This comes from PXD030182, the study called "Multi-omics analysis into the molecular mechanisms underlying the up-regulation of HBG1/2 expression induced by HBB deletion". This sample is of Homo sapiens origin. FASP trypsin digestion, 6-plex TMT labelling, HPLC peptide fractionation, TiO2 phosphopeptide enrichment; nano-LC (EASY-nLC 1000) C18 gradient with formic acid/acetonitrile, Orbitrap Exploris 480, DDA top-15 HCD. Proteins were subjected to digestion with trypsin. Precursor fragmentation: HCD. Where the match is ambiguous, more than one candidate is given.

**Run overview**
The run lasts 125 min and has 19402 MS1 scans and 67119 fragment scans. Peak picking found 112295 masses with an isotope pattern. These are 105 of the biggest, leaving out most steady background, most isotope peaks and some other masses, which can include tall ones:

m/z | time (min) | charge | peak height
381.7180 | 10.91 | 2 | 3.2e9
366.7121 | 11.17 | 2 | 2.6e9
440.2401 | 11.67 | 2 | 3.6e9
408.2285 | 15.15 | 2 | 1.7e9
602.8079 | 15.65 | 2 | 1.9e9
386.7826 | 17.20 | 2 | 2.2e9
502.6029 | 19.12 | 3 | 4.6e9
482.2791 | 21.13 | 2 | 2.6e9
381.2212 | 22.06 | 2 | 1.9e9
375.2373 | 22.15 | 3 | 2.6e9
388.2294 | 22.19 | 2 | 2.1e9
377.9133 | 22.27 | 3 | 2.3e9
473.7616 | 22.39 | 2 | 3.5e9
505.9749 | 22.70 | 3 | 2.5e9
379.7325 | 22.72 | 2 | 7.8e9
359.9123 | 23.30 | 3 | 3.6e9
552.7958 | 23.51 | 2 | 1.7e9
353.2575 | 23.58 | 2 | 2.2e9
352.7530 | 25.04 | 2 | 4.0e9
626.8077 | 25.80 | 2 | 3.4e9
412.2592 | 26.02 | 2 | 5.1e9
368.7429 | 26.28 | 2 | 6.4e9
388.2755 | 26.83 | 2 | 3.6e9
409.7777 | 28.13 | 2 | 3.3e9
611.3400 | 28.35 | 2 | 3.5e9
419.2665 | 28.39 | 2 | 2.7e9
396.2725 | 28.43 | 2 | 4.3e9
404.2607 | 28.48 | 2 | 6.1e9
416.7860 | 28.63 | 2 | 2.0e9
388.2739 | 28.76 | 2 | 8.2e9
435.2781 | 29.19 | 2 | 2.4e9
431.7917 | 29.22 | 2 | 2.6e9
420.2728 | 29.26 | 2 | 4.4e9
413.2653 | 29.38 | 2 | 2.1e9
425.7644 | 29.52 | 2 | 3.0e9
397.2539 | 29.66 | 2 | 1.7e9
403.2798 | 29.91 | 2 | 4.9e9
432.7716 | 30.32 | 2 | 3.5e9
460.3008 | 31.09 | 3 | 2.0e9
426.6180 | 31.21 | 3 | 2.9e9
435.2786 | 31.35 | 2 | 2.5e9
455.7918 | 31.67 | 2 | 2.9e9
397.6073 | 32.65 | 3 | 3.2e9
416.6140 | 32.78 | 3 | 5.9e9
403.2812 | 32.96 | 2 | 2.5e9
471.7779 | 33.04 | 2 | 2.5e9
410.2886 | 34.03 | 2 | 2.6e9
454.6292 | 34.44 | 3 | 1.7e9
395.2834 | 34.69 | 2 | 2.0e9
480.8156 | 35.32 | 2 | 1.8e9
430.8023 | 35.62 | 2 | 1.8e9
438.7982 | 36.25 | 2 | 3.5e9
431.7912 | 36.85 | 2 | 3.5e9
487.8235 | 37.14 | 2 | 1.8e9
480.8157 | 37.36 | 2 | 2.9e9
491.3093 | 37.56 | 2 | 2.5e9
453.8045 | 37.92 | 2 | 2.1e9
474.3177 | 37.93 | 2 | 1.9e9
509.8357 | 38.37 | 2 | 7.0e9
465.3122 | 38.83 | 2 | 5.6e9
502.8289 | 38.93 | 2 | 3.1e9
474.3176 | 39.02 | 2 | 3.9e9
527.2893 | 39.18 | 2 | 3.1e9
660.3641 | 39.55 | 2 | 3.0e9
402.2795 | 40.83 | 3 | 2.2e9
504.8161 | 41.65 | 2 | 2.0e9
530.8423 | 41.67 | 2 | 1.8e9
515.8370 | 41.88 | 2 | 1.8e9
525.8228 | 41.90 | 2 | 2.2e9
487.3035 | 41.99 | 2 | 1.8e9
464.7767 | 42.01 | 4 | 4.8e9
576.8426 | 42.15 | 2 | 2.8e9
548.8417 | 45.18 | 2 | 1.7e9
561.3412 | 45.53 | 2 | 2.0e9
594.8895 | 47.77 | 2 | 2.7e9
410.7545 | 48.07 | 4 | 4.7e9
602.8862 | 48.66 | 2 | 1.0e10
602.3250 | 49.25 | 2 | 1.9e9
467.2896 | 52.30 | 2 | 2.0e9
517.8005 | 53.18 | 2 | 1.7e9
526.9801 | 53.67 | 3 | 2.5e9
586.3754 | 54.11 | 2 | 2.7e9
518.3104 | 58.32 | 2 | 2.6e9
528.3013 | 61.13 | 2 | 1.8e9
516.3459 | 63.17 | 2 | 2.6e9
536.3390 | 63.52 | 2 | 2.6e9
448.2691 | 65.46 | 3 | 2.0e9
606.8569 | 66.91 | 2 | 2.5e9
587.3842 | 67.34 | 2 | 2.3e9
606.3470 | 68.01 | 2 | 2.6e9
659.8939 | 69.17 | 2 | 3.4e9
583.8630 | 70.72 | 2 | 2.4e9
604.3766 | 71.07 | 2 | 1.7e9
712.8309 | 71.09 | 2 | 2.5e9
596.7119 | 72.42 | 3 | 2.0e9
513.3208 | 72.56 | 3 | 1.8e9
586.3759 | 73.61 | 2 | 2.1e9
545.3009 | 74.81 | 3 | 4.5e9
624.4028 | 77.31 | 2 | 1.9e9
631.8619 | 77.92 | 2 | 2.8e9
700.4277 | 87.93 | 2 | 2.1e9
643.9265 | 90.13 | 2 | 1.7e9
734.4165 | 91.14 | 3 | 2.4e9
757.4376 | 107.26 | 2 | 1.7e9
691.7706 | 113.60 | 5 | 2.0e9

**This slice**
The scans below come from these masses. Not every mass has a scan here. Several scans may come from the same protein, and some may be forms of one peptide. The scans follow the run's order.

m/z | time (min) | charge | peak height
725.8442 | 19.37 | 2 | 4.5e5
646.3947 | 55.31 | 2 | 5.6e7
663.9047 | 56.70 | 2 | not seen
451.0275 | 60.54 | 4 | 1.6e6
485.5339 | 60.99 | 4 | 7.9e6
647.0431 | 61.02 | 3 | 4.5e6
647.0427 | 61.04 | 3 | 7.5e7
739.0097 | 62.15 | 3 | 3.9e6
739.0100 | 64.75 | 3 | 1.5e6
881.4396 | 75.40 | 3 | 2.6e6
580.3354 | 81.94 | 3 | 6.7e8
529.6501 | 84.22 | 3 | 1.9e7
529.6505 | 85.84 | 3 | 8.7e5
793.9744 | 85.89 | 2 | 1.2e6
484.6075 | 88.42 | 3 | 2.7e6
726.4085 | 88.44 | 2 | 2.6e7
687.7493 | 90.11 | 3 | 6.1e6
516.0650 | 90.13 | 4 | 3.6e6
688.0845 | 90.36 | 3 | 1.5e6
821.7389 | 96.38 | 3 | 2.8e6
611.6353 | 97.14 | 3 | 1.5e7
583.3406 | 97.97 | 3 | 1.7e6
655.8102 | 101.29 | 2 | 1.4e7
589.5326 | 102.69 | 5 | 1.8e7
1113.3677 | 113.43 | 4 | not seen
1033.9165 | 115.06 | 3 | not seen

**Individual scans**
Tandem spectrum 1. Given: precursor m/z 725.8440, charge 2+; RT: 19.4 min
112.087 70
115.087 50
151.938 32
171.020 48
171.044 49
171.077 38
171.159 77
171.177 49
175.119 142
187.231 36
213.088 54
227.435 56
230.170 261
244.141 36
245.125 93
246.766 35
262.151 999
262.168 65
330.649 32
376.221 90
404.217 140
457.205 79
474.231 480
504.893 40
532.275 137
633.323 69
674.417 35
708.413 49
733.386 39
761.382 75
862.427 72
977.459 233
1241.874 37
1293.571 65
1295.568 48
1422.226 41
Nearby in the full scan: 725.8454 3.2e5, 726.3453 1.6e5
Peaks accounted for: 112.087 -> immonium R-NH3, 175.119 -> y1, 213.088 -> int(DP), 230.170 -> intact tag, 244.141 -> y2-H2O, 245.125 -> y2-NH3, 262.151 -> y2, 376.221 -> a1, 404.217 -> b1, 457.205 -> y4-NH3, 474.231 -> y4, 532.275 -> b2, 633.323 -> b3, 733.386 -> a4, 761.382 -> b4, 862.427 -> b5, 977.459 -> b6
ID: [+229.1629]-C[+71.0371]QTQTDPDSR 0.90

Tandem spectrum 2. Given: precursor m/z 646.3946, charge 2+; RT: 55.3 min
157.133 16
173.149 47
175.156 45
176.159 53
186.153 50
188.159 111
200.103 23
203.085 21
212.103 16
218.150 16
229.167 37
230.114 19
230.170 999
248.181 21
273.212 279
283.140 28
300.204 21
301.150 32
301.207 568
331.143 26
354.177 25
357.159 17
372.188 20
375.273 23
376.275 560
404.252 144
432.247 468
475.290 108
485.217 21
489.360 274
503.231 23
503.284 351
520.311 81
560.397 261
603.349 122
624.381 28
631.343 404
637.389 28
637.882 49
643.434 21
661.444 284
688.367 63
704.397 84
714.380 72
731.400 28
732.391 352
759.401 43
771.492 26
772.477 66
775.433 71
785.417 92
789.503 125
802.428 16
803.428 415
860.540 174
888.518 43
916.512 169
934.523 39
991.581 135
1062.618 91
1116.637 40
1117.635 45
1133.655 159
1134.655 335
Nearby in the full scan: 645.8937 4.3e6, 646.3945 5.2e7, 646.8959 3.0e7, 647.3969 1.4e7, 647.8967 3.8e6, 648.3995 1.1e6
Peaks accounted for: 200.103 -> int(AQ), 203.085 -> int(MA), 212.103 -> int(QT-H2O), 230.114 -> int(QT), 230.170 -> intact tag, 273.212 -> a1, 283.140 -> int(AQT-H2O), 301.150 -> int(AQT), 301.207 -> b1, 331.143 -> int(MAQ), 372.188 -> int(AQTA), 376.275 -> y1, 404.252 -> a2, 432.247 -> b2, 475.290 -> a3, 489.360 -> y2, 503.284 -> b3, 560.397 -> y3, 603.349 -> a4, 631.343 -> b4, 637.389 -> precursor-H2O++, 637.882 -> precursor-NH3++, 643.434 -> y4-H2O, 661.444 -> y4, 704.397 -> a5, 714.380 -> b5-H2O, 732.391 -> b5, 771.492 -> y5-H2O, 772.477 -> y5-NH3, 775.433 -> a6, 785.417 -> b6-H2O, 789.503 -> y5, 803.428 -> b6, 860.540 -> y6, 888.518 -> a7, 916.512 -> b7, 991.581 -> y7
ID: (tmt)-AMAQTAIK(tmt) 0.99

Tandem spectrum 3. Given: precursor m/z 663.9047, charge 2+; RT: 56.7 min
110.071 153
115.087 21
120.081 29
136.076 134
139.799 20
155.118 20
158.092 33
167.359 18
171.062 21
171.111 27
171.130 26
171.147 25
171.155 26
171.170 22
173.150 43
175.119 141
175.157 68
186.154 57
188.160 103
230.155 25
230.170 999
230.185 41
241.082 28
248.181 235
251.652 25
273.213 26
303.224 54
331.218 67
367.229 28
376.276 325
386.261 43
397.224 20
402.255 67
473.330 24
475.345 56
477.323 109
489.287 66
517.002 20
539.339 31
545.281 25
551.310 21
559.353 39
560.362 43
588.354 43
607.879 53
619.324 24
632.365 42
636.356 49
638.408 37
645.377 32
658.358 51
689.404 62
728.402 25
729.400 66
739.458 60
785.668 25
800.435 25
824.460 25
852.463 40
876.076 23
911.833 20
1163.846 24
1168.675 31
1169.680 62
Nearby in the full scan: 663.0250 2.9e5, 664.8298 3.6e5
Peaks accounted for: 136.076 -> immonium Y, 230.170 -> intact tag, 303.224 -> a1, 331.218 -> b1, 376.276 -> y1, 402.255 -> b2, 475.345 -> y2, 489.287 -> b3, 560.362 -> a4, 588.354 -> b4, 638.408 -> y3, 689.404 -> b5, 739.458 -> y4, 852.463 -> b6
ID: (tmt)-TASVTYVK(tmt) 0.99

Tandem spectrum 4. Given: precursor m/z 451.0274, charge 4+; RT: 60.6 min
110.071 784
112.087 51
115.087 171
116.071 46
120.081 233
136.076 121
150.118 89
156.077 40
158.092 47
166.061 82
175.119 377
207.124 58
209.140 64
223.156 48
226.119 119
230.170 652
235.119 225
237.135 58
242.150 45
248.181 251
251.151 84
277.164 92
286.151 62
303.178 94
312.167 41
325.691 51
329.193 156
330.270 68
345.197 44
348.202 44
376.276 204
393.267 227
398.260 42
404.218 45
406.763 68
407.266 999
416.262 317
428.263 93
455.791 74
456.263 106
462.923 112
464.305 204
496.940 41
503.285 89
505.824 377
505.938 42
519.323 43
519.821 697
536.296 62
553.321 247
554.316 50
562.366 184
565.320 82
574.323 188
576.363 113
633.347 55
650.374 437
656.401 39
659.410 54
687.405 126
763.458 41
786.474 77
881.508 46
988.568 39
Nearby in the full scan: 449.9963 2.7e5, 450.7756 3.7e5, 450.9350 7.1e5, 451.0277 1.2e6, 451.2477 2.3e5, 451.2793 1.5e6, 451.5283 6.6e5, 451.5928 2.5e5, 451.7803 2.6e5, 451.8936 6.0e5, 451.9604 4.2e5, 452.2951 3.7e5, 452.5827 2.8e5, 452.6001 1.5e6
Peaks accounted for: 110.071 -> immonium H, 112.087 -> immonium R-NH3, 158.092 -> y1-NH3, 175.119 -> y1, 207.124 -> int(PH-CO), 223.156 -> int(HL-CO), 226.119 -> int(PQ), 230.170 -> intact tag, 235.119 -> int(PH), 242.150 -> int(QL), 251.151 -> int(HL), 277.164 -> y4++, 286.151 -> y2-NH3, 303.178 -> y2, 325.691 -> y5++, 348.202 -> int(LPH), 398.260 -> b3-H2O++, 407.266 -> b3++, 416.262 -> y3, 455.791 -> b4++, 456.263 -> b2, 519.821 -> b5++, 536.296 -> y4-NH3, 553.321 -> y4, 576.363 -> b6++, 633.347 -> y5-NH3, 650.374 -> y5, 763.458 -> y6, 988.568 -> y8
ID: (tmt)-PEK(tmt)PQLPHLQR 0.99

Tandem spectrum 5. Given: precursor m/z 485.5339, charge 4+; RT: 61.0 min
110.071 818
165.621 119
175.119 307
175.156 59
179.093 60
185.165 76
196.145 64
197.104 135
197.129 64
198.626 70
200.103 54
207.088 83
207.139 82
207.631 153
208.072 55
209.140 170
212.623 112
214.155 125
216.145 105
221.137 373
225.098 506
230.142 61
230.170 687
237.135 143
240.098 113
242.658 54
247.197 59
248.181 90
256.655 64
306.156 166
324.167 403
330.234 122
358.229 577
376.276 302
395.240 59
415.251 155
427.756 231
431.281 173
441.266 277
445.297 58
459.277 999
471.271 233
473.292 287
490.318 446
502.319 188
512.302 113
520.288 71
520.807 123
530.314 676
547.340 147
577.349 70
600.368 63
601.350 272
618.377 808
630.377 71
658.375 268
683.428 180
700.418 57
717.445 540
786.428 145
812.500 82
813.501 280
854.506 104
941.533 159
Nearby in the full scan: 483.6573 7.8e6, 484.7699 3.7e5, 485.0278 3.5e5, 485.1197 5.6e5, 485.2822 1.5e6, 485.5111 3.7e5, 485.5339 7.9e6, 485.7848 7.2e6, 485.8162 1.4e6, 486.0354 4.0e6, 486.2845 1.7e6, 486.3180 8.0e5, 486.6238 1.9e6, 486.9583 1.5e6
Peaks accounted for: 110.071 -> immonium H, 197.104 -> int(SH-CO), 200.103 -> int(AQ), 207.088 -> int(SH-H2O), 209.140 -> int(HV-CO), 225.098 -> int(SH), 230.170 -> intact tag, 237.135 -> int(HV), 306.156 -> int(VSH-H2O), 324.167 -> int(VSH), 330.234 -> a1, 358.229 -> b1, 376.276 -> y1, 427.756 -> y5++, 431.281 -> a2, 441.266 -> b2-H2O, 459.277 -> b2, 471.271 -> y6++, 473.292 -> y2-NH3, 490.318 -> y2, 502.319 -> a3, 512.302 -> b3-H2O, 520.807 -> y7++, 530.314 -> b3, 577.349 -> y8++, 600.368 -> y3-H2O, 601.350 -> y3-NH3, 618.377 -> y3, 630.377 -> a4, 658.375 -> b4, 700.418 -> y4-NH3, 717.445 -> y4, 786.428 -> b5, 854.506 -> y5, 941.533 -> y6
ID: (tmt)-QTAQQIVSHVQNK(tmt) 0.99

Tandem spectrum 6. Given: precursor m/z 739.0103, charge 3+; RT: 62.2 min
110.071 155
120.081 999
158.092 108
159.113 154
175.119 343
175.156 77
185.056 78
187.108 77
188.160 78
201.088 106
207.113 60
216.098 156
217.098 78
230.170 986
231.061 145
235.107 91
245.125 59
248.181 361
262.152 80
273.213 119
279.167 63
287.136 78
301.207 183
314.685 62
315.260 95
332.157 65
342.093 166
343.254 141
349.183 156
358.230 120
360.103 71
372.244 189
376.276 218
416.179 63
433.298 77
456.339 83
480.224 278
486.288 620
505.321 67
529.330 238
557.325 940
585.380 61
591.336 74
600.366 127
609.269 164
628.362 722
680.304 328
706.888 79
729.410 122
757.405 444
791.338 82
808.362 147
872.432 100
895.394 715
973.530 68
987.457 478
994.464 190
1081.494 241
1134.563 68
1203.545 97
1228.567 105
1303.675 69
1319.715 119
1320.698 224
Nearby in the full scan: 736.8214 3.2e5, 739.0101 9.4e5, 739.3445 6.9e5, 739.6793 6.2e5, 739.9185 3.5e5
Peaks accounted for: 120.081 -> immonium F, 158.092 -> y1-NH3, 159.113 -> int(SV-CO), 175.119 -> y1, 187.108 -> int(SV), 201.088 -> int(AE), 207.113 -> int(FS-CO), 216.098 -> int(SQ), 217.098 -> int(FS-H2O), 230.170 -> intact tag, 231.061 -> int(N(deam)D), 235.107 -> int(FS), 245.125 -> y2-NH3, 262.152 -> y2, 273.213 -> a1, 287.136 -> int(SQA), 301.207 -> b1, 332.157 -> y3-NH3, 342.093 -> int(EN(deam)D-H2O), 349.183 -> y3, 360.103 -> int(EN(deam)D), 372.244 -> b2, 416.179 -> int(SQAE), 480.224 -> y4, 486.288 -> b3, 529.330 -> a4, 557.325 -> b4, 600.366 -> a5, 609.269 -> y5, 628.362 -> b5, 680.304 -> y6, 729.410 -> a6, 757.405 -> b6, 791.338 -> y7-NH3, 808.362 -> y7, 872.432 -> b7, 895.394 -> y8, 987.457 -> b8, 994.464 -> y9, 1081.494 -> y10, 1203.545 -> b10-H2O, 1228.567 -> y11
ID: (tmt)-AANAAEN(deam)DFSVSQAEMSSR 0.99

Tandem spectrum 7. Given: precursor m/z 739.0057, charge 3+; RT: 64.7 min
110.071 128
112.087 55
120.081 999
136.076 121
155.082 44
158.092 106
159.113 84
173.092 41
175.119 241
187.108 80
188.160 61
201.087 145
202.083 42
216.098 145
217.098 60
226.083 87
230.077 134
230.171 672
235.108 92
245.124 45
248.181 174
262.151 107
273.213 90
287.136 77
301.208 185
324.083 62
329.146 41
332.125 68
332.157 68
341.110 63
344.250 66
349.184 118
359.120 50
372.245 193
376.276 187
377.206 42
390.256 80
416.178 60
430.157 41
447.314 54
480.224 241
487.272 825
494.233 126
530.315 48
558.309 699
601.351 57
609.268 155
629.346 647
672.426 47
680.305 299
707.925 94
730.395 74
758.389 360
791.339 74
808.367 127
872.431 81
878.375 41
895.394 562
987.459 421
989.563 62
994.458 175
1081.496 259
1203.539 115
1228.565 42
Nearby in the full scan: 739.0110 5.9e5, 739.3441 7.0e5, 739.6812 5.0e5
The same precursor as scan 6, but 2 min later. A modification may sit on another residue here, which would move the fragments between the two sites. Recurring here: scan 6's y4, y5, y6, y7, y8, y9, y10 and y11.
Peaks accounted for: 112.087 -> immonium R-NH3, 120.081 -> immonium F, 158.092 -> y1-NH3, 159.113 -> int(SV-CO), 173.092 -> int(AE-CO), 175.119 -> y1, 187.108 -> int(SV), 201.087 -> int(AE), 202.083 -> int(ND-CO), 216.098 -> int(SQ), 217.098 -> int(FS-H2O), 230.077 -> int(ND), 230.171 -> intact tag, 235.108 -> int(FS), 245.124 -> y2-NH3, 262.151 -> y2, 273.213 -> a1, 287.136 -> int(SQA), 301.208 -> b1, 329.146 -> int(QAE), 332.125 -> int(AEM), 332.157 -> y3-NH3, 341.110 -> int(END-H2O), 344.250 -> a2, 349.184 -> y3, 359.120 -> int(END), 372.245 -> b2, 416.178 -> int(SQAE), 430.157 -> int(AEND), 480.224 -> y4, 487.272 -> b3, 530.315 -> a4, 558.309 -> b4, 601.351 -> a5, 609.268 -> y5, 629.346 -> b5, 680.305 -> y6, 730.395 -> a6, 758.389 -> b6, 791.339 -> y7-NH3, 808.367 -> y7, 872.431 -> b7, 878.375 -> y8-NH3, 895.394 -> y8, 987.459 -> b8, 994.458 -> y9, 1081.496 -> y10, 1203.539 -> b10-H2O, 1228.565 -> y11
ID: (tmt)-AAN(deam)AAENDFSVSQAEMSSR 0.90

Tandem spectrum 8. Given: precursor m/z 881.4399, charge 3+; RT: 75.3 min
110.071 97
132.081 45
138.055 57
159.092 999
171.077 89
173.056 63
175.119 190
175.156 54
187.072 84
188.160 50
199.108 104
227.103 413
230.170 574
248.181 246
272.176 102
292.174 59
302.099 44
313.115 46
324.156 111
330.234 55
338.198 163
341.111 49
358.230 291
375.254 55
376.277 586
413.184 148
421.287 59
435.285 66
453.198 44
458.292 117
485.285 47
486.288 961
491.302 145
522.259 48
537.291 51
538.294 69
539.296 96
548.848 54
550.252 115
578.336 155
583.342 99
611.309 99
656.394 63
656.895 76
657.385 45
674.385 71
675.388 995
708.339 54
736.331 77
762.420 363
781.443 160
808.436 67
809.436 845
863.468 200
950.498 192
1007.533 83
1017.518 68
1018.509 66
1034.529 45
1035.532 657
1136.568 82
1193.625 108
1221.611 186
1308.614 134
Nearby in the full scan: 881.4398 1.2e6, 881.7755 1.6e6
Peaks accounted for: 159.092 -> immonium W, 173.056 -> int(GD), 187.072 -> int(GE), 199.108 -> int(PE-CO), 227.103 -> int(PE), 230.170 -> intact tag, 302.099 -> int(DGE), 324.156 -> int(PPE), 330.234 -> a1, 338.198 -> y4++, 358.230 -> b1, 376.277 -> y1, 413.184 -> int(PEW), 453.198 -> int(PEPE), 458.292 -> a2, 486.288 -> b2, 491.302 -> y2, 550.252 -> int(PPEPE), 578.336 -> y3, 583.342 -> b3, 675.388 -> y4, 736.331 -> int(PPEPEW), 762.420 -> y5, 781.443 -> a5, 809.436 -> b5, 863.468 -> y6, 950.498 -> y7, 1007.533 -> a7, 1017.518 -> b7-H2O, 1018.509 -> b7-NH3, 1035.532 -> b7, 1136.568 -> y9, 1193.625 -> a8, 1221.611 -> b8, 1308.614 -> y11
ID: (tmt)-QQPPEPEWIGDGESTSPSDK(tmt) 0.99

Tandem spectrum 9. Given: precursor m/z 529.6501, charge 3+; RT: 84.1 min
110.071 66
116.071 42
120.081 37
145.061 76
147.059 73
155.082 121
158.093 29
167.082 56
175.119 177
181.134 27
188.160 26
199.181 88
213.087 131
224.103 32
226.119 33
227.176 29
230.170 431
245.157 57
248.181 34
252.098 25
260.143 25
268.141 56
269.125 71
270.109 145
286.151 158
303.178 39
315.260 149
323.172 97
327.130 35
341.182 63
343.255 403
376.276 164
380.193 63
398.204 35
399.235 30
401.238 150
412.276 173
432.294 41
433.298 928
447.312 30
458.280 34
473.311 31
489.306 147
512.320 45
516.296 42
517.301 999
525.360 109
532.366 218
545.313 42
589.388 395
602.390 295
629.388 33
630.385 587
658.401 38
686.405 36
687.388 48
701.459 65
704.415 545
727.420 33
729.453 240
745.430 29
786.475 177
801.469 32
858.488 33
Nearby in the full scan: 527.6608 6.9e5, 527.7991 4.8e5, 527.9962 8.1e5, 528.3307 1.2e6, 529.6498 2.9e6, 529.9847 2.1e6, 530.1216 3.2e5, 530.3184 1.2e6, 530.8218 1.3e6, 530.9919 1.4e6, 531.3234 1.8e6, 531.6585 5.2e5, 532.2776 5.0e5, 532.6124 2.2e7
Peaks accounted for: 155.082 -> int(GP), 213.087 -> int(PN[+0.9840]), 230.170 -> intact tag, 270.109 -> int(GPN[+0.9840]), 315.260 -> a1, 327.130 -> int(GPN[+0.9840]G), 343.255 -> b1, 376.276 -> y1, 401.238 -> y6++, 433.298 -> y2, 489.306 -> a2, 517.301 -> b2, 532.366 -> y3, 589.388 -> y4, 602.390 -> a3, 630.385 -> b3, 687.388 -> y5-NH3, 701.459 -> a4, 704.415 -> y5, 729.453 -> b4, 786.475 -> b5, 801.469 -> y6, 858.488 -> y7
ID: [+229.1629]-IC[+71.0371]IVGPN[+0.9840]GVGK[+229.1629] 0.90

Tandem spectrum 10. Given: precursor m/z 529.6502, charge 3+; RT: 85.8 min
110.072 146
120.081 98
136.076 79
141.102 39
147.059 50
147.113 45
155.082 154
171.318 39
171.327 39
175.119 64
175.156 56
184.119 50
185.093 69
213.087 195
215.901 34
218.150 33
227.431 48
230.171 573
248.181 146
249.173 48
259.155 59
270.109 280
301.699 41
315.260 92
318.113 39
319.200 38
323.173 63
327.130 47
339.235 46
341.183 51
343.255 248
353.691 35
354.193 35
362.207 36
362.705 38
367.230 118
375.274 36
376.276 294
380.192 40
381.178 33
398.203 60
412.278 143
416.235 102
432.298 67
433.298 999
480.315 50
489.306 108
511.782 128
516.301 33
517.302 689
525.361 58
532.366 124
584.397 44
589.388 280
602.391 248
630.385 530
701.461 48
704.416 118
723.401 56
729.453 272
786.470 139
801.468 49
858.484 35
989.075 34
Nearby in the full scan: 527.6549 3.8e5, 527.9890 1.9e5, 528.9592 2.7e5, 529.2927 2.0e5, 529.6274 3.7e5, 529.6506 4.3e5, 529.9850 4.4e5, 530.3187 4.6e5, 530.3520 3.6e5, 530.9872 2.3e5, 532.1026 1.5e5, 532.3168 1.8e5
Same precursor as scan 9, but 2 min later. Recurring here: that scan's b5, y1, y2, y3, y4, y5, y6 and y7.
Peaks accounted for: 155.082 -> int(GP), 185.093 -> int(PN[+0.9840]-CO), 213.087 -> int(PN[+0.9840]), 230.171 -> intact tag, 270.109 -> int(GPN[+0.9840]), 315.260 -> a1, 327.130 -> int(GPN[+0.9840]G), 343.255 -> b1, 376.276 -> y1, 433.298 -> y2, 489.306 -> a2, 517.302 -> b2, 532.366 -> y3, 589.388 -> y4, 602.391 -> a3, 630.385 -> b3, 701.461 -> a4, 704.416 -> y5, 729.453 -> b4, 786.470 -> b5, 801.468 -> y6, 858.484 -> y7
ID: [+229.1629]-IC[+71.0371]IVGPN[+0.9840]GVGK[+229.1629] 0.90

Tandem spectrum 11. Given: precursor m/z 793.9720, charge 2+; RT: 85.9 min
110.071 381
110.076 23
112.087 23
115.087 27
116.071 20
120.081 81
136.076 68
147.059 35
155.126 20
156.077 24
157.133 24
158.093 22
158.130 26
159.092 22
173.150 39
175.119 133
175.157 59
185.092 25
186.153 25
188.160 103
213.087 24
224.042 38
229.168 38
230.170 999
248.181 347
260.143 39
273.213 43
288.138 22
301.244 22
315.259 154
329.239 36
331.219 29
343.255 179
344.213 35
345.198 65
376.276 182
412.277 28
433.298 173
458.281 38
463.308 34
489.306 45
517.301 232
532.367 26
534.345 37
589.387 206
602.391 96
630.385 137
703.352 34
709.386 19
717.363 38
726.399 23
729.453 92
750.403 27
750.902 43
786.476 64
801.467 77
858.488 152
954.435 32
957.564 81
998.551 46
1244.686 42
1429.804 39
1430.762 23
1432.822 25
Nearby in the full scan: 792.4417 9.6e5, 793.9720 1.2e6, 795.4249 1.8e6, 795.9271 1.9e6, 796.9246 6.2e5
Same neutral mass as scan 10, at another charge and at about the same time. The peaks in common include that scan's b4, b5, y1, y2, y3, y4, y6 and y7.
Peaks accounted for: 230.170 -> intact tag, 315.259 -> a1, 343.255 -> b1, 376.276 -> y1, 433.298 -> y2, 489.306 -> a2, 517.301 -> b2, 532.367 -> y3, 589.387 -> y4, 602.391 -> a3, 630.385 -> b3, 729.453 -> b4, 786.476 -> b5, 801.467 -> y6, 858.488 -> y7, 957.564 -> y8, 998.551 -> b7, 1244.686 -> y10
ID: [+229.1629]-IC[+71.0371]IVGPN[+0.9840]GVGK[+229.1629] 0.90

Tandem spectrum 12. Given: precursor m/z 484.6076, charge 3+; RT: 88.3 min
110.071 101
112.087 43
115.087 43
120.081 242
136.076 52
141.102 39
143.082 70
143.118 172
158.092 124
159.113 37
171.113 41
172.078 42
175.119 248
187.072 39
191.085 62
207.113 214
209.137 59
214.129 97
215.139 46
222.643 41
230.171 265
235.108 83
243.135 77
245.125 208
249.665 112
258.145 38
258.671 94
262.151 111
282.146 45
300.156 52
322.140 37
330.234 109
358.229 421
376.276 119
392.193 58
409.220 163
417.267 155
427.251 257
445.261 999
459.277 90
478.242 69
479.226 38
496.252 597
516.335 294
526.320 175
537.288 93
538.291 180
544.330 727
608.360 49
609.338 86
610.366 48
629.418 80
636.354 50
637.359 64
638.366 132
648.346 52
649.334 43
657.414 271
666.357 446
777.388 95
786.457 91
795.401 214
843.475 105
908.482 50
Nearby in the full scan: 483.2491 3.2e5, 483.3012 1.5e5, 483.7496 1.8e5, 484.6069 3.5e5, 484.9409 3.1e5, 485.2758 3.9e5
Peaks accounted for: 112.087 -> immonium R-NH3, 120.081 -> immonium F, 143.118 -> int(GL-CO), 158.092 -> y1-NH3, 171.113 -> int(GL), 175.119 -> y1, 187.072 -> int(EG), 207.113 -> int(SF-CO), 215.139 -> int(LE-CO), 230.171 -> intact tag, 235.108 -> int(SF), 243.135 -> int(LE), 245.125 -> y2-NH3, 258.145 -> int(GLS), 262.151 -> y2, 282.146 -> int(LEG-H2O), 300.156 -> int(LEG), 322.140 -> int(SFS), 330.234 -> a1, 358.229 -> b1, 392.193 -> y3-NH3, 409.220 -> y3, 417.267 -> a2, 427.251 -> b2-H2O, 445.261 -> b2, 478.242 -> y4-H2O, 479.226 -> y4-NH3, 496.252 -> y4, 516.335 -> a3, 526.320 -> b3-H2O, 544.330 -> b3, 609.338 -> y5, 629.418 -> a4, 648.346 -> y6-H2O, 649.334 -> y6-NH3, 657.414 -> b4, 666.357 -> y6, 777.388 -> y7-H2O, 786.457 -> b5, 795.401 -> y7, 843.475 -> b6, 908.482 -> y8
ID: (tmt)-QSVLEGLSFSR 0.99

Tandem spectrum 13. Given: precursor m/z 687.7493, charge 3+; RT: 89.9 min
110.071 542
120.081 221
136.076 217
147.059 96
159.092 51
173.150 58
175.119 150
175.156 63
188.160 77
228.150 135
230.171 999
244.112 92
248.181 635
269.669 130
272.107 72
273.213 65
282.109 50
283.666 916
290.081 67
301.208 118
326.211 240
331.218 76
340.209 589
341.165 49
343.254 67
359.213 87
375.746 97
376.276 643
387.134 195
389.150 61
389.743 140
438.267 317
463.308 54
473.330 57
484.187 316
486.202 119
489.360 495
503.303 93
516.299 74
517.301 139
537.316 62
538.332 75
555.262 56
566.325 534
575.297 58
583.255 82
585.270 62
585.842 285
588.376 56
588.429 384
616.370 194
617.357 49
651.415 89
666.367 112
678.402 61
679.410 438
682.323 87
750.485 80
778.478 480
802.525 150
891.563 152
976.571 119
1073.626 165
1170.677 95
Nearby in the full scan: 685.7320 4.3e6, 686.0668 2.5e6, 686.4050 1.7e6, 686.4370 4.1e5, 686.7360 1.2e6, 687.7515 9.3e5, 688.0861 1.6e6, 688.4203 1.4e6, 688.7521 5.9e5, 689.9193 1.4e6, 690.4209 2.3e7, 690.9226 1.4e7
Peaks accounted for: 110.071 -> immonium H, 230.171 -> intact tag, 244.112 -> int(PC[+71.0371]-CO), 272.107 -> int(PC[+71.0371]), 273.213 -> a1, 283.666 -> b3++, 290.081 -> int(C[+71.0371]D), 301.208 -> b1, 340.209 -> b4++, 376.276 -> y1, 387.134 -> int(PC[+71.0371]D), 389.150 -> int(C[+71.0371]DV), 389.743 -> b5++, 438.267 -> b2, 484.187 -> int(PPC[+71.0371]D), 486.202 -> int(PC[+71.0371]DV), 489.360 -> y2, 537.316 -> y7++, 538.332 -> a3, 566.325 -> b3, 583.255 -> int(PPC[+71.0371]DV), 585.270 -> int(PC[+71.0371]DVV), 585.842 -> y8++, 588.429 -> y3, 651.415 -> a4, 679.410 -> b4, 682.323 -> int(PPC[+71.0371]DVV), 750.485 -> a5, 778.478 -> b5, 802.525 -> y5, 891.563 -> b6, 976.571 -> y6, 1073.626 -> y7, 1170.677 -> y8
ID: [+229.1629]-AHQLVLPPC[+71.0371]DVVIK[+229.1629] 0.90

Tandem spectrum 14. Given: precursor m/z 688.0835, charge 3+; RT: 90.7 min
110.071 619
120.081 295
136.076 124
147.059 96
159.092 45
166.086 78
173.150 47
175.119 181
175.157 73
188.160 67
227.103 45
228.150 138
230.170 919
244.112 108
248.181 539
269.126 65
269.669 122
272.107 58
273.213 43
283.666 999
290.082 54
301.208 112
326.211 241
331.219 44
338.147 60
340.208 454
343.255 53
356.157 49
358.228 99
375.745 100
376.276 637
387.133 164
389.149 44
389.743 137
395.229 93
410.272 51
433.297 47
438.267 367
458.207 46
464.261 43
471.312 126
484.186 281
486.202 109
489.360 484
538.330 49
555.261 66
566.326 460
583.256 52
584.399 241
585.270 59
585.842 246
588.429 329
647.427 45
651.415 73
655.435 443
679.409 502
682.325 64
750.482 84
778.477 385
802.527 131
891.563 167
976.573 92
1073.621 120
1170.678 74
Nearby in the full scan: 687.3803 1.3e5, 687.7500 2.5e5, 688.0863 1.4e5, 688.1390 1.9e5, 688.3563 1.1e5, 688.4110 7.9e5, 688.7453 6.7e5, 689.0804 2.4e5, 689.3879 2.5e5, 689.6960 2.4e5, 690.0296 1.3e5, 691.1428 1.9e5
Peaks accounted for: 110.071 -> immonium H, 230.170 -> intact tag, 244.112 -> int(PC[+71.0371]-CO), 272.107 -> int(PC[+71.0371]), 273.213 -> a1, 283.666 -> b3++, 290.082 -> int(C[+71.0371]D), 301.208 -> b1, 340.208 -> b4++, 376.276 -> y1, 387.133 -> int(PC[+71.0371]D), 389.149 -> int(C[+71.0371]DV), 389.743 -> b5++, 410.272 -> a2, 438.267 -> b2, 484.186 -> int(PPC[+71.0371]D), 486.202 -> int(PC[+71.0371]DV), 489.360 -> y2, 538.330 -> a3, 566.326 -> b3, 583.256 -> int(PPC[+71.0371]DV), 585.270 -> int(PC[+71.0371]DVV), 585.842 -> y8++, 588.429 -> y3, 651.415 -> a4, 679.409 -> b4, 682.325 -> int(PPC[+71.0371]DVV), 750.482 -> a5, 778.477 -> b5, 802.527 -> y5, 891.563 -> b6, 976.573 -> y6, 1073.621 -> y7, 1170.678 -> y8
ID: [+229.1629]-AHQLVLPPC[+71.0371]DVVIK[+229.1629] via the M+1 peak 0.90

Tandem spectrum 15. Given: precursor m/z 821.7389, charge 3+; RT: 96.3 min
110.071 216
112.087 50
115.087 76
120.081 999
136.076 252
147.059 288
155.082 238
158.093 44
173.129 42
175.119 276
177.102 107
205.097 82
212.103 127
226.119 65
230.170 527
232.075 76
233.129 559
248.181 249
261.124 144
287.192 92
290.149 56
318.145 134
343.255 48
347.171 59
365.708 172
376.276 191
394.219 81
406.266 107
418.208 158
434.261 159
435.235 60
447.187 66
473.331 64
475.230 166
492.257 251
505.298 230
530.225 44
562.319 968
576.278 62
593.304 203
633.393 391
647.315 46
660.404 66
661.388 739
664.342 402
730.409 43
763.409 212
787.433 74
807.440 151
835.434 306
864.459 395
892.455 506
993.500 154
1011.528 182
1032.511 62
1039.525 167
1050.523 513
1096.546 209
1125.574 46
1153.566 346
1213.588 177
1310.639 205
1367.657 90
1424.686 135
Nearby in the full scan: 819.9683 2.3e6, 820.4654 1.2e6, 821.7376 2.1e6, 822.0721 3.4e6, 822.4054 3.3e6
Peaks accounted for: 112.087 -> immonium R-NH3, 120.081 -> immonium F, 136.076 -> immonium Y, 155.082 -> int(GP), 158.093 -> y1-NH3, 175.119 -> y1, 177.102 -> int(GF-CO), 205.097 -> int(GF), 212.103 -> int(GGP), 230.170 -> intact tag, 232.075 -> int(C[+71.0371]G), 233.129 -> int(PY-CO), 261.124 -> int(PY), 287.192 -> b1, 318.145 -> int(GPY), 406.266 -> a2, 418.208 -> y3-NH3, 434.261 -> b2, 435.235 -> y3, 447.187 -> int(PYGE), 475.230 -> y4-NH3, 492.257 -> y4, 505.298 -> b3, 562.319 -> b4, 576.278 -> y5-NH3, 593.304 -> y5, 633.393 -> a5, 647.315 -> y6-NH3, 661.388 -> b5, 664.342 -> y6, 763.409 -> y7, 807.440 -> a6, 835.434 -> b6, 864.459 -> y8, 892.455 -> b7, 993.500 -> y9, 1011.528 -> a8, 1032.511 -> y10-H2O, 1039.525 -> b8, 1050.523 -> y10, 1096.546 -> b9, 1125.574 -> a10, 1153.566 -> b10, 1213.588 -> y11, 1310.639 -> y12, 1367.657 -> y13, 1424.686 -> y14
ID: [+229.1629]-GFAGVC[+71.0371]GFGGPYGETVATGPYR 0.90

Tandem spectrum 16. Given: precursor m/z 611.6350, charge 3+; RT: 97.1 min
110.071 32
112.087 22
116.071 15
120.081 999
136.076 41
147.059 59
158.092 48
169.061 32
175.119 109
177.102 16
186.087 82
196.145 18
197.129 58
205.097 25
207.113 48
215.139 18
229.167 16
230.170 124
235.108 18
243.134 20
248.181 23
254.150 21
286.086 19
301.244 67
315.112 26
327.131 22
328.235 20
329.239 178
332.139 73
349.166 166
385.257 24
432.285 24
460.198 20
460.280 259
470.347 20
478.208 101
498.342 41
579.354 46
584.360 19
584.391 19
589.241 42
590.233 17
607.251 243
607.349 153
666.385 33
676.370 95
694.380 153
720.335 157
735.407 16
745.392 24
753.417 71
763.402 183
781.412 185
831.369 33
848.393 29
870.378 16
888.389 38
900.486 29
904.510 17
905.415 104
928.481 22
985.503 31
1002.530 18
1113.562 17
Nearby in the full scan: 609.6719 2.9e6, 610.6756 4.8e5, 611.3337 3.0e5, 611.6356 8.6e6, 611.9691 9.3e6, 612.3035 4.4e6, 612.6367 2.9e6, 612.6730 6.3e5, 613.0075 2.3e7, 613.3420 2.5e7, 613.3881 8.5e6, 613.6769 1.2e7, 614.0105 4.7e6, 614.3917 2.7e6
Peaks accounted for: 112.087 -> immonium R-NH3, 120.081 -> immonium F, 158.092 -> y1-NH3, 175.119 -> y1, 177.102 -> int(FG-CO), 186.087 -> int(GQ), 205.097 -> int(FG), 207.113 -> int(FS-CO), 215.139 -> int(IE-CO), 230.170 -> intact tag, 235.108 -> int(FS), 243.134 -> int(IE), 301.244 -> a1, 329.239 -> b1, 332.139 -> y2-NH3, 349.166 -> y2, 432.285 -> a2, 460.198 -> y3-H2O, 460.280 -> b2, 478.208 -> y3, 579.354 -> a3, 589.241 -> y4-H2O, 607.251 -> y4, 607.349 -> b3, 666.385 -> a4, 676.370 -> b4-H2O, 694.380 -> b4, 720.335 -> y5, 753.417 -> a5, 763.402 -> b5-H2O, 781.412 -> b5, 831.369 -> y6-NH3, 848.393 -> y6, 888.389 -> y7-NH3, 900.486 -> a6, 905.415 -> y7, 928.481 -> b6, 985.503 -> b7, 1113.562 -> b8
ID: [+229.1629]-VMFSSFGQIEEC[+71.0371]R 0.90

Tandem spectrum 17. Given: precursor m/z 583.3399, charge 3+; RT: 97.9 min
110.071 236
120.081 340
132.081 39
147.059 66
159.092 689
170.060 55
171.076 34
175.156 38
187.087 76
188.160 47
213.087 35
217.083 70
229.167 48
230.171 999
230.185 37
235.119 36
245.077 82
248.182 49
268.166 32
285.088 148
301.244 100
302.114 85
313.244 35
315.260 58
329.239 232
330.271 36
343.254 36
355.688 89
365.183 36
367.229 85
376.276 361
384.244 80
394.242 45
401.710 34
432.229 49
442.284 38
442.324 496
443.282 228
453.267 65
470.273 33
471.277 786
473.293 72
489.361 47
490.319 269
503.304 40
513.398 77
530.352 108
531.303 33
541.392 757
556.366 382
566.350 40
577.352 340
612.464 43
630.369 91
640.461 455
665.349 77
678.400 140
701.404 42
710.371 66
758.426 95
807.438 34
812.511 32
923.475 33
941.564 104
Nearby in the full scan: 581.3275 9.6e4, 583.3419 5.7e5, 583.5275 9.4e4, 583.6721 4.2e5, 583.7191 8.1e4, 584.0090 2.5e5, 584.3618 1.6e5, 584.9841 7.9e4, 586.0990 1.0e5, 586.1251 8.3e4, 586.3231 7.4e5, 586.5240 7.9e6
Peaks accounted for: 159.092 -> immonium W, 217.083 -> int(DE-CO), 230.171 -> intact tag, 245.077 -> int(DE), 301.244 -> a1, 302.114 -> int(WD), 329.239 -> b1, 376.276 -> y1, 442.324 -> b2, 473.293 -> y2-NH3, 490.319 -> y2, 513.398 -> a3, 541.392 -> b3, 577.352 -> y3, 612.464 -> a4, 640.461 -> b4, 678.400 -> y4, 807.438 -> y5, 941.564 -> b6
ID: (tmt)-VLVVWDETSNK(tmt) 0.99

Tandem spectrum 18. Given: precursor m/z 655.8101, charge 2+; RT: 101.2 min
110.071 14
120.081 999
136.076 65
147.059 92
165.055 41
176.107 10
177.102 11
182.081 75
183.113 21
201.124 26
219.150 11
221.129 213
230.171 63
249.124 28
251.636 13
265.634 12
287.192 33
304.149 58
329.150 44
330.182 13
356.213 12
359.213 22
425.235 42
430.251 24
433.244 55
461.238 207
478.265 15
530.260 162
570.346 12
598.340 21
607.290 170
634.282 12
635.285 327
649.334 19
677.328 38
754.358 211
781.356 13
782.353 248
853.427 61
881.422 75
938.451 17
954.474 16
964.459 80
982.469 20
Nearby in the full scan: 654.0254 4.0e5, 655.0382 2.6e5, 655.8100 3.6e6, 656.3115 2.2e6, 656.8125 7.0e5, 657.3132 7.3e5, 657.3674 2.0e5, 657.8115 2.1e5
Peaks accounted for: 120.081 -> immonium F, 136.076 -> immonium Y, 182.081 -> y1, 183.113 -> int(VT-H2O), 201.124 -> int(VT), 221.129 -> int(TF-CO), 230.171 -> intact tag, 249.124 -> int(TF), 287.192 -> b1, 329.150 -> y2, 433.244 -> a2, 461.238 -> b2, 607.290 -> a3, 635.285 -> b3, 754.358 -> a4, 782.353 -> b4, 853.427 -> a5, 881.422 -> b5, 954.474 -> a6, 964.459 -> b6-H2O, 982.469 -> b6
ID: [+229.1629]-GC[+71.0371]C[+71.0371]FVTFY 0.90

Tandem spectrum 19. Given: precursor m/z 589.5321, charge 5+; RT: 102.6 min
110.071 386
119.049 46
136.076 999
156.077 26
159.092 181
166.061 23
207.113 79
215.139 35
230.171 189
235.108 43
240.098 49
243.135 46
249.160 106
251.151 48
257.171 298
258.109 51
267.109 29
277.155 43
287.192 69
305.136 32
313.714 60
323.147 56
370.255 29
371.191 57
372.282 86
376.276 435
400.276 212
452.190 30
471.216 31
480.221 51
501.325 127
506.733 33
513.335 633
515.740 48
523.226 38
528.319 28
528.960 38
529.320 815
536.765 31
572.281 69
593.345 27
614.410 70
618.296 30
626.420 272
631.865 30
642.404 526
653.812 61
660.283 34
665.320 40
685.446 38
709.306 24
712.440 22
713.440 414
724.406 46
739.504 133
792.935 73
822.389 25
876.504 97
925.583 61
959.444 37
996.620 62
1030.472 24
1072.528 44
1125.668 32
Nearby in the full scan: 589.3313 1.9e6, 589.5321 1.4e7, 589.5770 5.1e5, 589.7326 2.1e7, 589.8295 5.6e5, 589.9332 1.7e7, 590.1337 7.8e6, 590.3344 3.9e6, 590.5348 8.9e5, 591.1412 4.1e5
Peaks accounted for: 110.071 -> immonium H, 136.076 -> immonium Y, 159.092 -> immonium W, 207.113 -> int(AY-CO), 215.139 -> int(IE-CO), 230.171 -> intact tag, 235.108 -> int(AY), 240.098 -> int(EQ-H2O), 243.135 -> int(IE), 249.160 -> int(YL-CO), 251.151 -> int(LH), 257.171 -> y2++, 258.109 -> int(EQ), 267.109 -> int(HE), 277.155 -> int(YL), 287.192 -> b1, 313.714 -> y3++, 323.147 -> int(HGQ), 370.255 -> y4++, 371.191 -> int(LEQ), 372.282 -> a2, 376.276 -> y1, 400.276 -> b2, 452.190 -> int(GQHE), 501.325 -> a3, 513.335 -> y2, 528.960 -> y11+++, 529.320 -> b3, 614.410 -> a4, 626.420 -> y3, 631.865 -> y8++, 642.404 -> b4, 685.446 -> a5, 713.440 -> b5, 724.406 -> y10++, 739.504 -> y4, 792.935 -> y11++, 876.504 -> b6, 925.583 -> y5, 996.620 -> y6, 1125.668 -> y7
ID: (tmt)-GIELAYLEQLHGQHEAWLIHK(tmt) 0.99

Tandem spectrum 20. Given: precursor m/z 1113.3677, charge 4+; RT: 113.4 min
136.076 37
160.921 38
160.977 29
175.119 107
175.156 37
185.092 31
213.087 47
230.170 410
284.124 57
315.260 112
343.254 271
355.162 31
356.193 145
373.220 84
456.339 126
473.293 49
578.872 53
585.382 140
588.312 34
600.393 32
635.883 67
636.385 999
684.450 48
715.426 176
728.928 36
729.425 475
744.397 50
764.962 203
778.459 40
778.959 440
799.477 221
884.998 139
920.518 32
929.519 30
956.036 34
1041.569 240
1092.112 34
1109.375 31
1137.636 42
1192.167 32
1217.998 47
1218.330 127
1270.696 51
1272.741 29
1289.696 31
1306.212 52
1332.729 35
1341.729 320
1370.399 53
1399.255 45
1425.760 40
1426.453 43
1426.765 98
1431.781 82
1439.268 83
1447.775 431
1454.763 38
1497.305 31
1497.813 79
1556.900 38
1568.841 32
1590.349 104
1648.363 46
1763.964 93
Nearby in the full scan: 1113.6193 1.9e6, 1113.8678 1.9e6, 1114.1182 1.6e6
Peaks accounted for: 136.076 -> immonium Y, 175.119 -> y1, 185.092 -> int(PS), 213.087 -> int(PD), 230.170 -> intact tag, 284.124 -> int(PDA), 315.260 -> a1, 343.254 -> b1, 355.162 -> int(PDAA), 356.193 -> y3-NH3, 373.220 -> y3, 456.339 -> b2, 473.293 -> int(DK(tmt)), 578.872 -> b6++, 585.382 -> b3, 588.312 -> y5, 636.385 -> b7++, 684.450 -> b4, 729.425 -> b8++, 744.397 -> y7, 778.959 -> b9++, 799.477 -> b5, 884.998 -> b11++, 920.518 -> b12++, 956.036 -> b13++, 1041.569 -> y10, 1217.998 -> y32+++, 1218.330 -> y32+++ M+1, 1270.696 -> y24++, 1306.212 -> y25++, 1332.729 -> y26-H2O++, 1341.729 -> y26++, 1399.255 -> y27++, 1439.268 -> y28-NH3++, 1447.775 -> y28++, 1454.763 -> y14, 1497.305 -> y29++, 1497.813 -> y29++ M+1, 1556.900 -> b9, 1590.349 -> y30++, 1763.964 -> y17
ID: (tmt)-LIEVDK(tmt)DWVPDAAGTSLYVRPVLIGNEPSLGVSQPTR 0.99

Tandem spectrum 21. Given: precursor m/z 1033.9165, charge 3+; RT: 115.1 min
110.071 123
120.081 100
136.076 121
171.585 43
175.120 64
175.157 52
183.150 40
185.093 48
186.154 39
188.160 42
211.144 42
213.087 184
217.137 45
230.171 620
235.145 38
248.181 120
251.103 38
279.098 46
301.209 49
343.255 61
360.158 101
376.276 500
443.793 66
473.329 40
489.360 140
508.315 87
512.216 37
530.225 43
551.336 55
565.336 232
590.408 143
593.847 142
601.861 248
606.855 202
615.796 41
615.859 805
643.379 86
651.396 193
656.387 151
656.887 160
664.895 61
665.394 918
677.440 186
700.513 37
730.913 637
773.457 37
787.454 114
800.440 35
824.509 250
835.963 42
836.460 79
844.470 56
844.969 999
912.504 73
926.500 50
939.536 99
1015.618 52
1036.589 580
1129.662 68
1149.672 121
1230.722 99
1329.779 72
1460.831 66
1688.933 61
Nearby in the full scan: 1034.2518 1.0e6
Peaks accounted for: 120.081 -> immonium F, 136.076 -> immonium Y, 183.150 -> int(LP-CO), 185.093 -> int(PD-CO), 211.144 -> int(LP), 213.087 -> int(PD), 230.171 -> intact tag, 251.103 -> int(DY-CO), 279.098 -> int(DY), 343.255 -> b1, 360.158 -> int(MID), 376.276 -> y1, 443.793 -> b4++, 489.360 -> y2, 508.315 -> b5++, 565.336 -> b6++, 590.408 -> y3, 606.855 -> b7-H2O++, 615.859 -> b7++, 656.387 -> b8-H2O++, 656.887 -> b8-H2O++ M+1, 665.394 -> b8++, 677.440 -> y4, 700.513 -> b2, 730.913 -> b9++, 787.454 -> b10++, 824.509 -> y5, 835.963 -> b11-H2O++, 836.460 -> b11-NH3++, 844.969 -> b11++, 926.500 -> b12++, 939.536 -> y6, 1015.618 -> b5, 1036.589 -> y7, 1129.662 -> b6, 1149.672 -> y8, 1329.779 -> b8, 1460.831 -> b9, 1688.933 -> b11
ID: (tmt)-LK(tmt)GEENTVMIDYVLPDFSTIK(tmt) 0.99

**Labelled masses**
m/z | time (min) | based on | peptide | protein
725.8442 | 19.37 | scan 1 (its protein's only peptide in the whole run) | [+229.1629]-C[+71.0371]QTQTDPDSR | ZNF764 (rests on one peptide)
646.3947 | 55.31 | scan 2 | (tmt)-AMAQTAIK(tmt) | CELF1
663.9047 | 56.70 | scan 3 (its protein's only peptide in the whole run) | (tmt)-TASVTYVK(tmt) | ZNF77 (rests on one peptide)
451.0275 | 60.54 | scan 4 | (tmt)-PEK(tmt)PQLPHLQR | SH3BP2
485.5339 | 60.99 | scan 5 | (tmt)-QTAQQIVSHVQNK(tmt) | FAM120A
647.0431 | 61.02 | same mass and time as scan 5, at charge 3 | (tmt)-QTAQQIVSHVQNK(tmt) | FAM120A
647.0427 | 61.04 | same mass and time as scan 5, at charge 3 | (tmt)-QTAQQIVSHVQNK(tmt) | FAM120A
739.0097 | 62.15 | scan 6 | (tmt)-AANAAEN(deam)DFSVSQAEMSSR | ABCF1
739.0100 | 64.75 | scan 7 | (tmt)-AAN(deam)AAENDFSVSQAEMSSR | ABCF1
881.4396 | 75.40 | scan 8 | (tmt)-QQPPEPEWIGDGESTSPSDK(tmt) | ABCF1
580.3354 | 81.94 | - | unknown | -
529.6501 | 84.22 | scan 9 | [+229.1629]-IC[+71.0371]IVGPN[+0.9840]GVGK[+229.1629] | ABCF1
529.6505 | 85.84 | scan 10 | [+229.1629]-IC[+71.0371]IVGPN[+0.9840]GVGK[+229.1629] | ABCF1
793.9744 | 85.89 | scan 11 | [+229.1629]-IC[+71.0371]IVGPN[+0.9840]GVGK[+229.1629] | ABCF1
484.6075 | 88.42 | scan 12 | (tmt)-QSVLEGLSFSR | FAM120A
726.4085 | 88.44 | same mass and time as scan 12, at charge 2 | (tmt)-QSVLEGLSFSR | FAM120A
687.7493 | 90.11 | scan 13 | [+229.1629]-AHQLVLPPC[+71.0371]DVVIK[+229.1629] | FAM120A (or a close relative)
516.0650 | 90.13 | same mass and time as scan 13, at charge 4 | [+229.1629]-AHQLVLPPC[+71.0371]DVVIK[+229.1629] | FAM120A (or a close relative)
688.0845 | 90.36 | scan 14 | [+229.1629]-AHQLVLPPC[+71.0371]DVVIK[+229.1629] via the M+1 peak | FAM120A (or a close relative)
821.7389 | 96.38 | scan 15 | [+229.1629]-GFAGVC[+71.0371]GFGGPYGETVATGPYR | FAM120A
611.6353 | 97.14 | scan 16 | [+229.1629]-VMFSSFGQIEEC[+71.0371]R | CELF1
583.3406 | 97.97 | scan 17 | (tmt)-VLVVWDETSNK(tmt) | SH3BP2
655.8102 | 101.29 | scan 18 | [+229.1629]-GC[+71.0371]C[+71.0371]FVTFY | CELF1 (or a close relative)
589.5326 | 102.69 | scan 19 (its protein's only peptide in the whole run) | (tmt)-GIELAYLEQLHGQHEAWLIHK(tmt) | DGUOK (rests on one peptide)
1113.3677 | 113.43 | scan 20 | (tmt)-LIEVDK(tmt)DWVPDAAGTSLYVRPVLIGNEPSLGVSQPTR | BCAT2
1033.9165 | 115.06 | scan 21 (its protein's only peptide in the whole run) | (tmt)-LK(tmt)GEENTVMIDYVLPDFSTIK(tmt) | ACTR6 (rests on one peptide)

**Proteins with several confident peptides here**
- Scans 2, 16 and 18: 3 peptides of CUGBP Elav-like family member 1 (CELF1, Q92879). These scans cover residues 60-67, 126-138 and 159-166 of its 486 residues. 1 of the peptides could also come from a close relative.
- Scans 4 and 17: 2 peptides of SH3 domain-binding protein 2 (SH3BP2, P78314). These scans cover residues 405-415 and 497-507 of its 561 residues.
- Scans 5, 12, 13, 14 and 15: 4 peptides of Constitutive coactivator of PPAR-gamma-like protein 1 (FAM120A, Q9NZB2). These scans cover residues 117-129, 271-284, 840-850 and 887-908 of its 1118 residues. 1 of the peptides could also come from a close relative.
- Scans 6, 7, 8, 9, 10 and 11: 3 peptides of ATP-binding cassette sub-family F member 1 (ABCF1, Q8NE71). These scans cover residues 7-26, 276-294 and 654-664 of its 845 residues.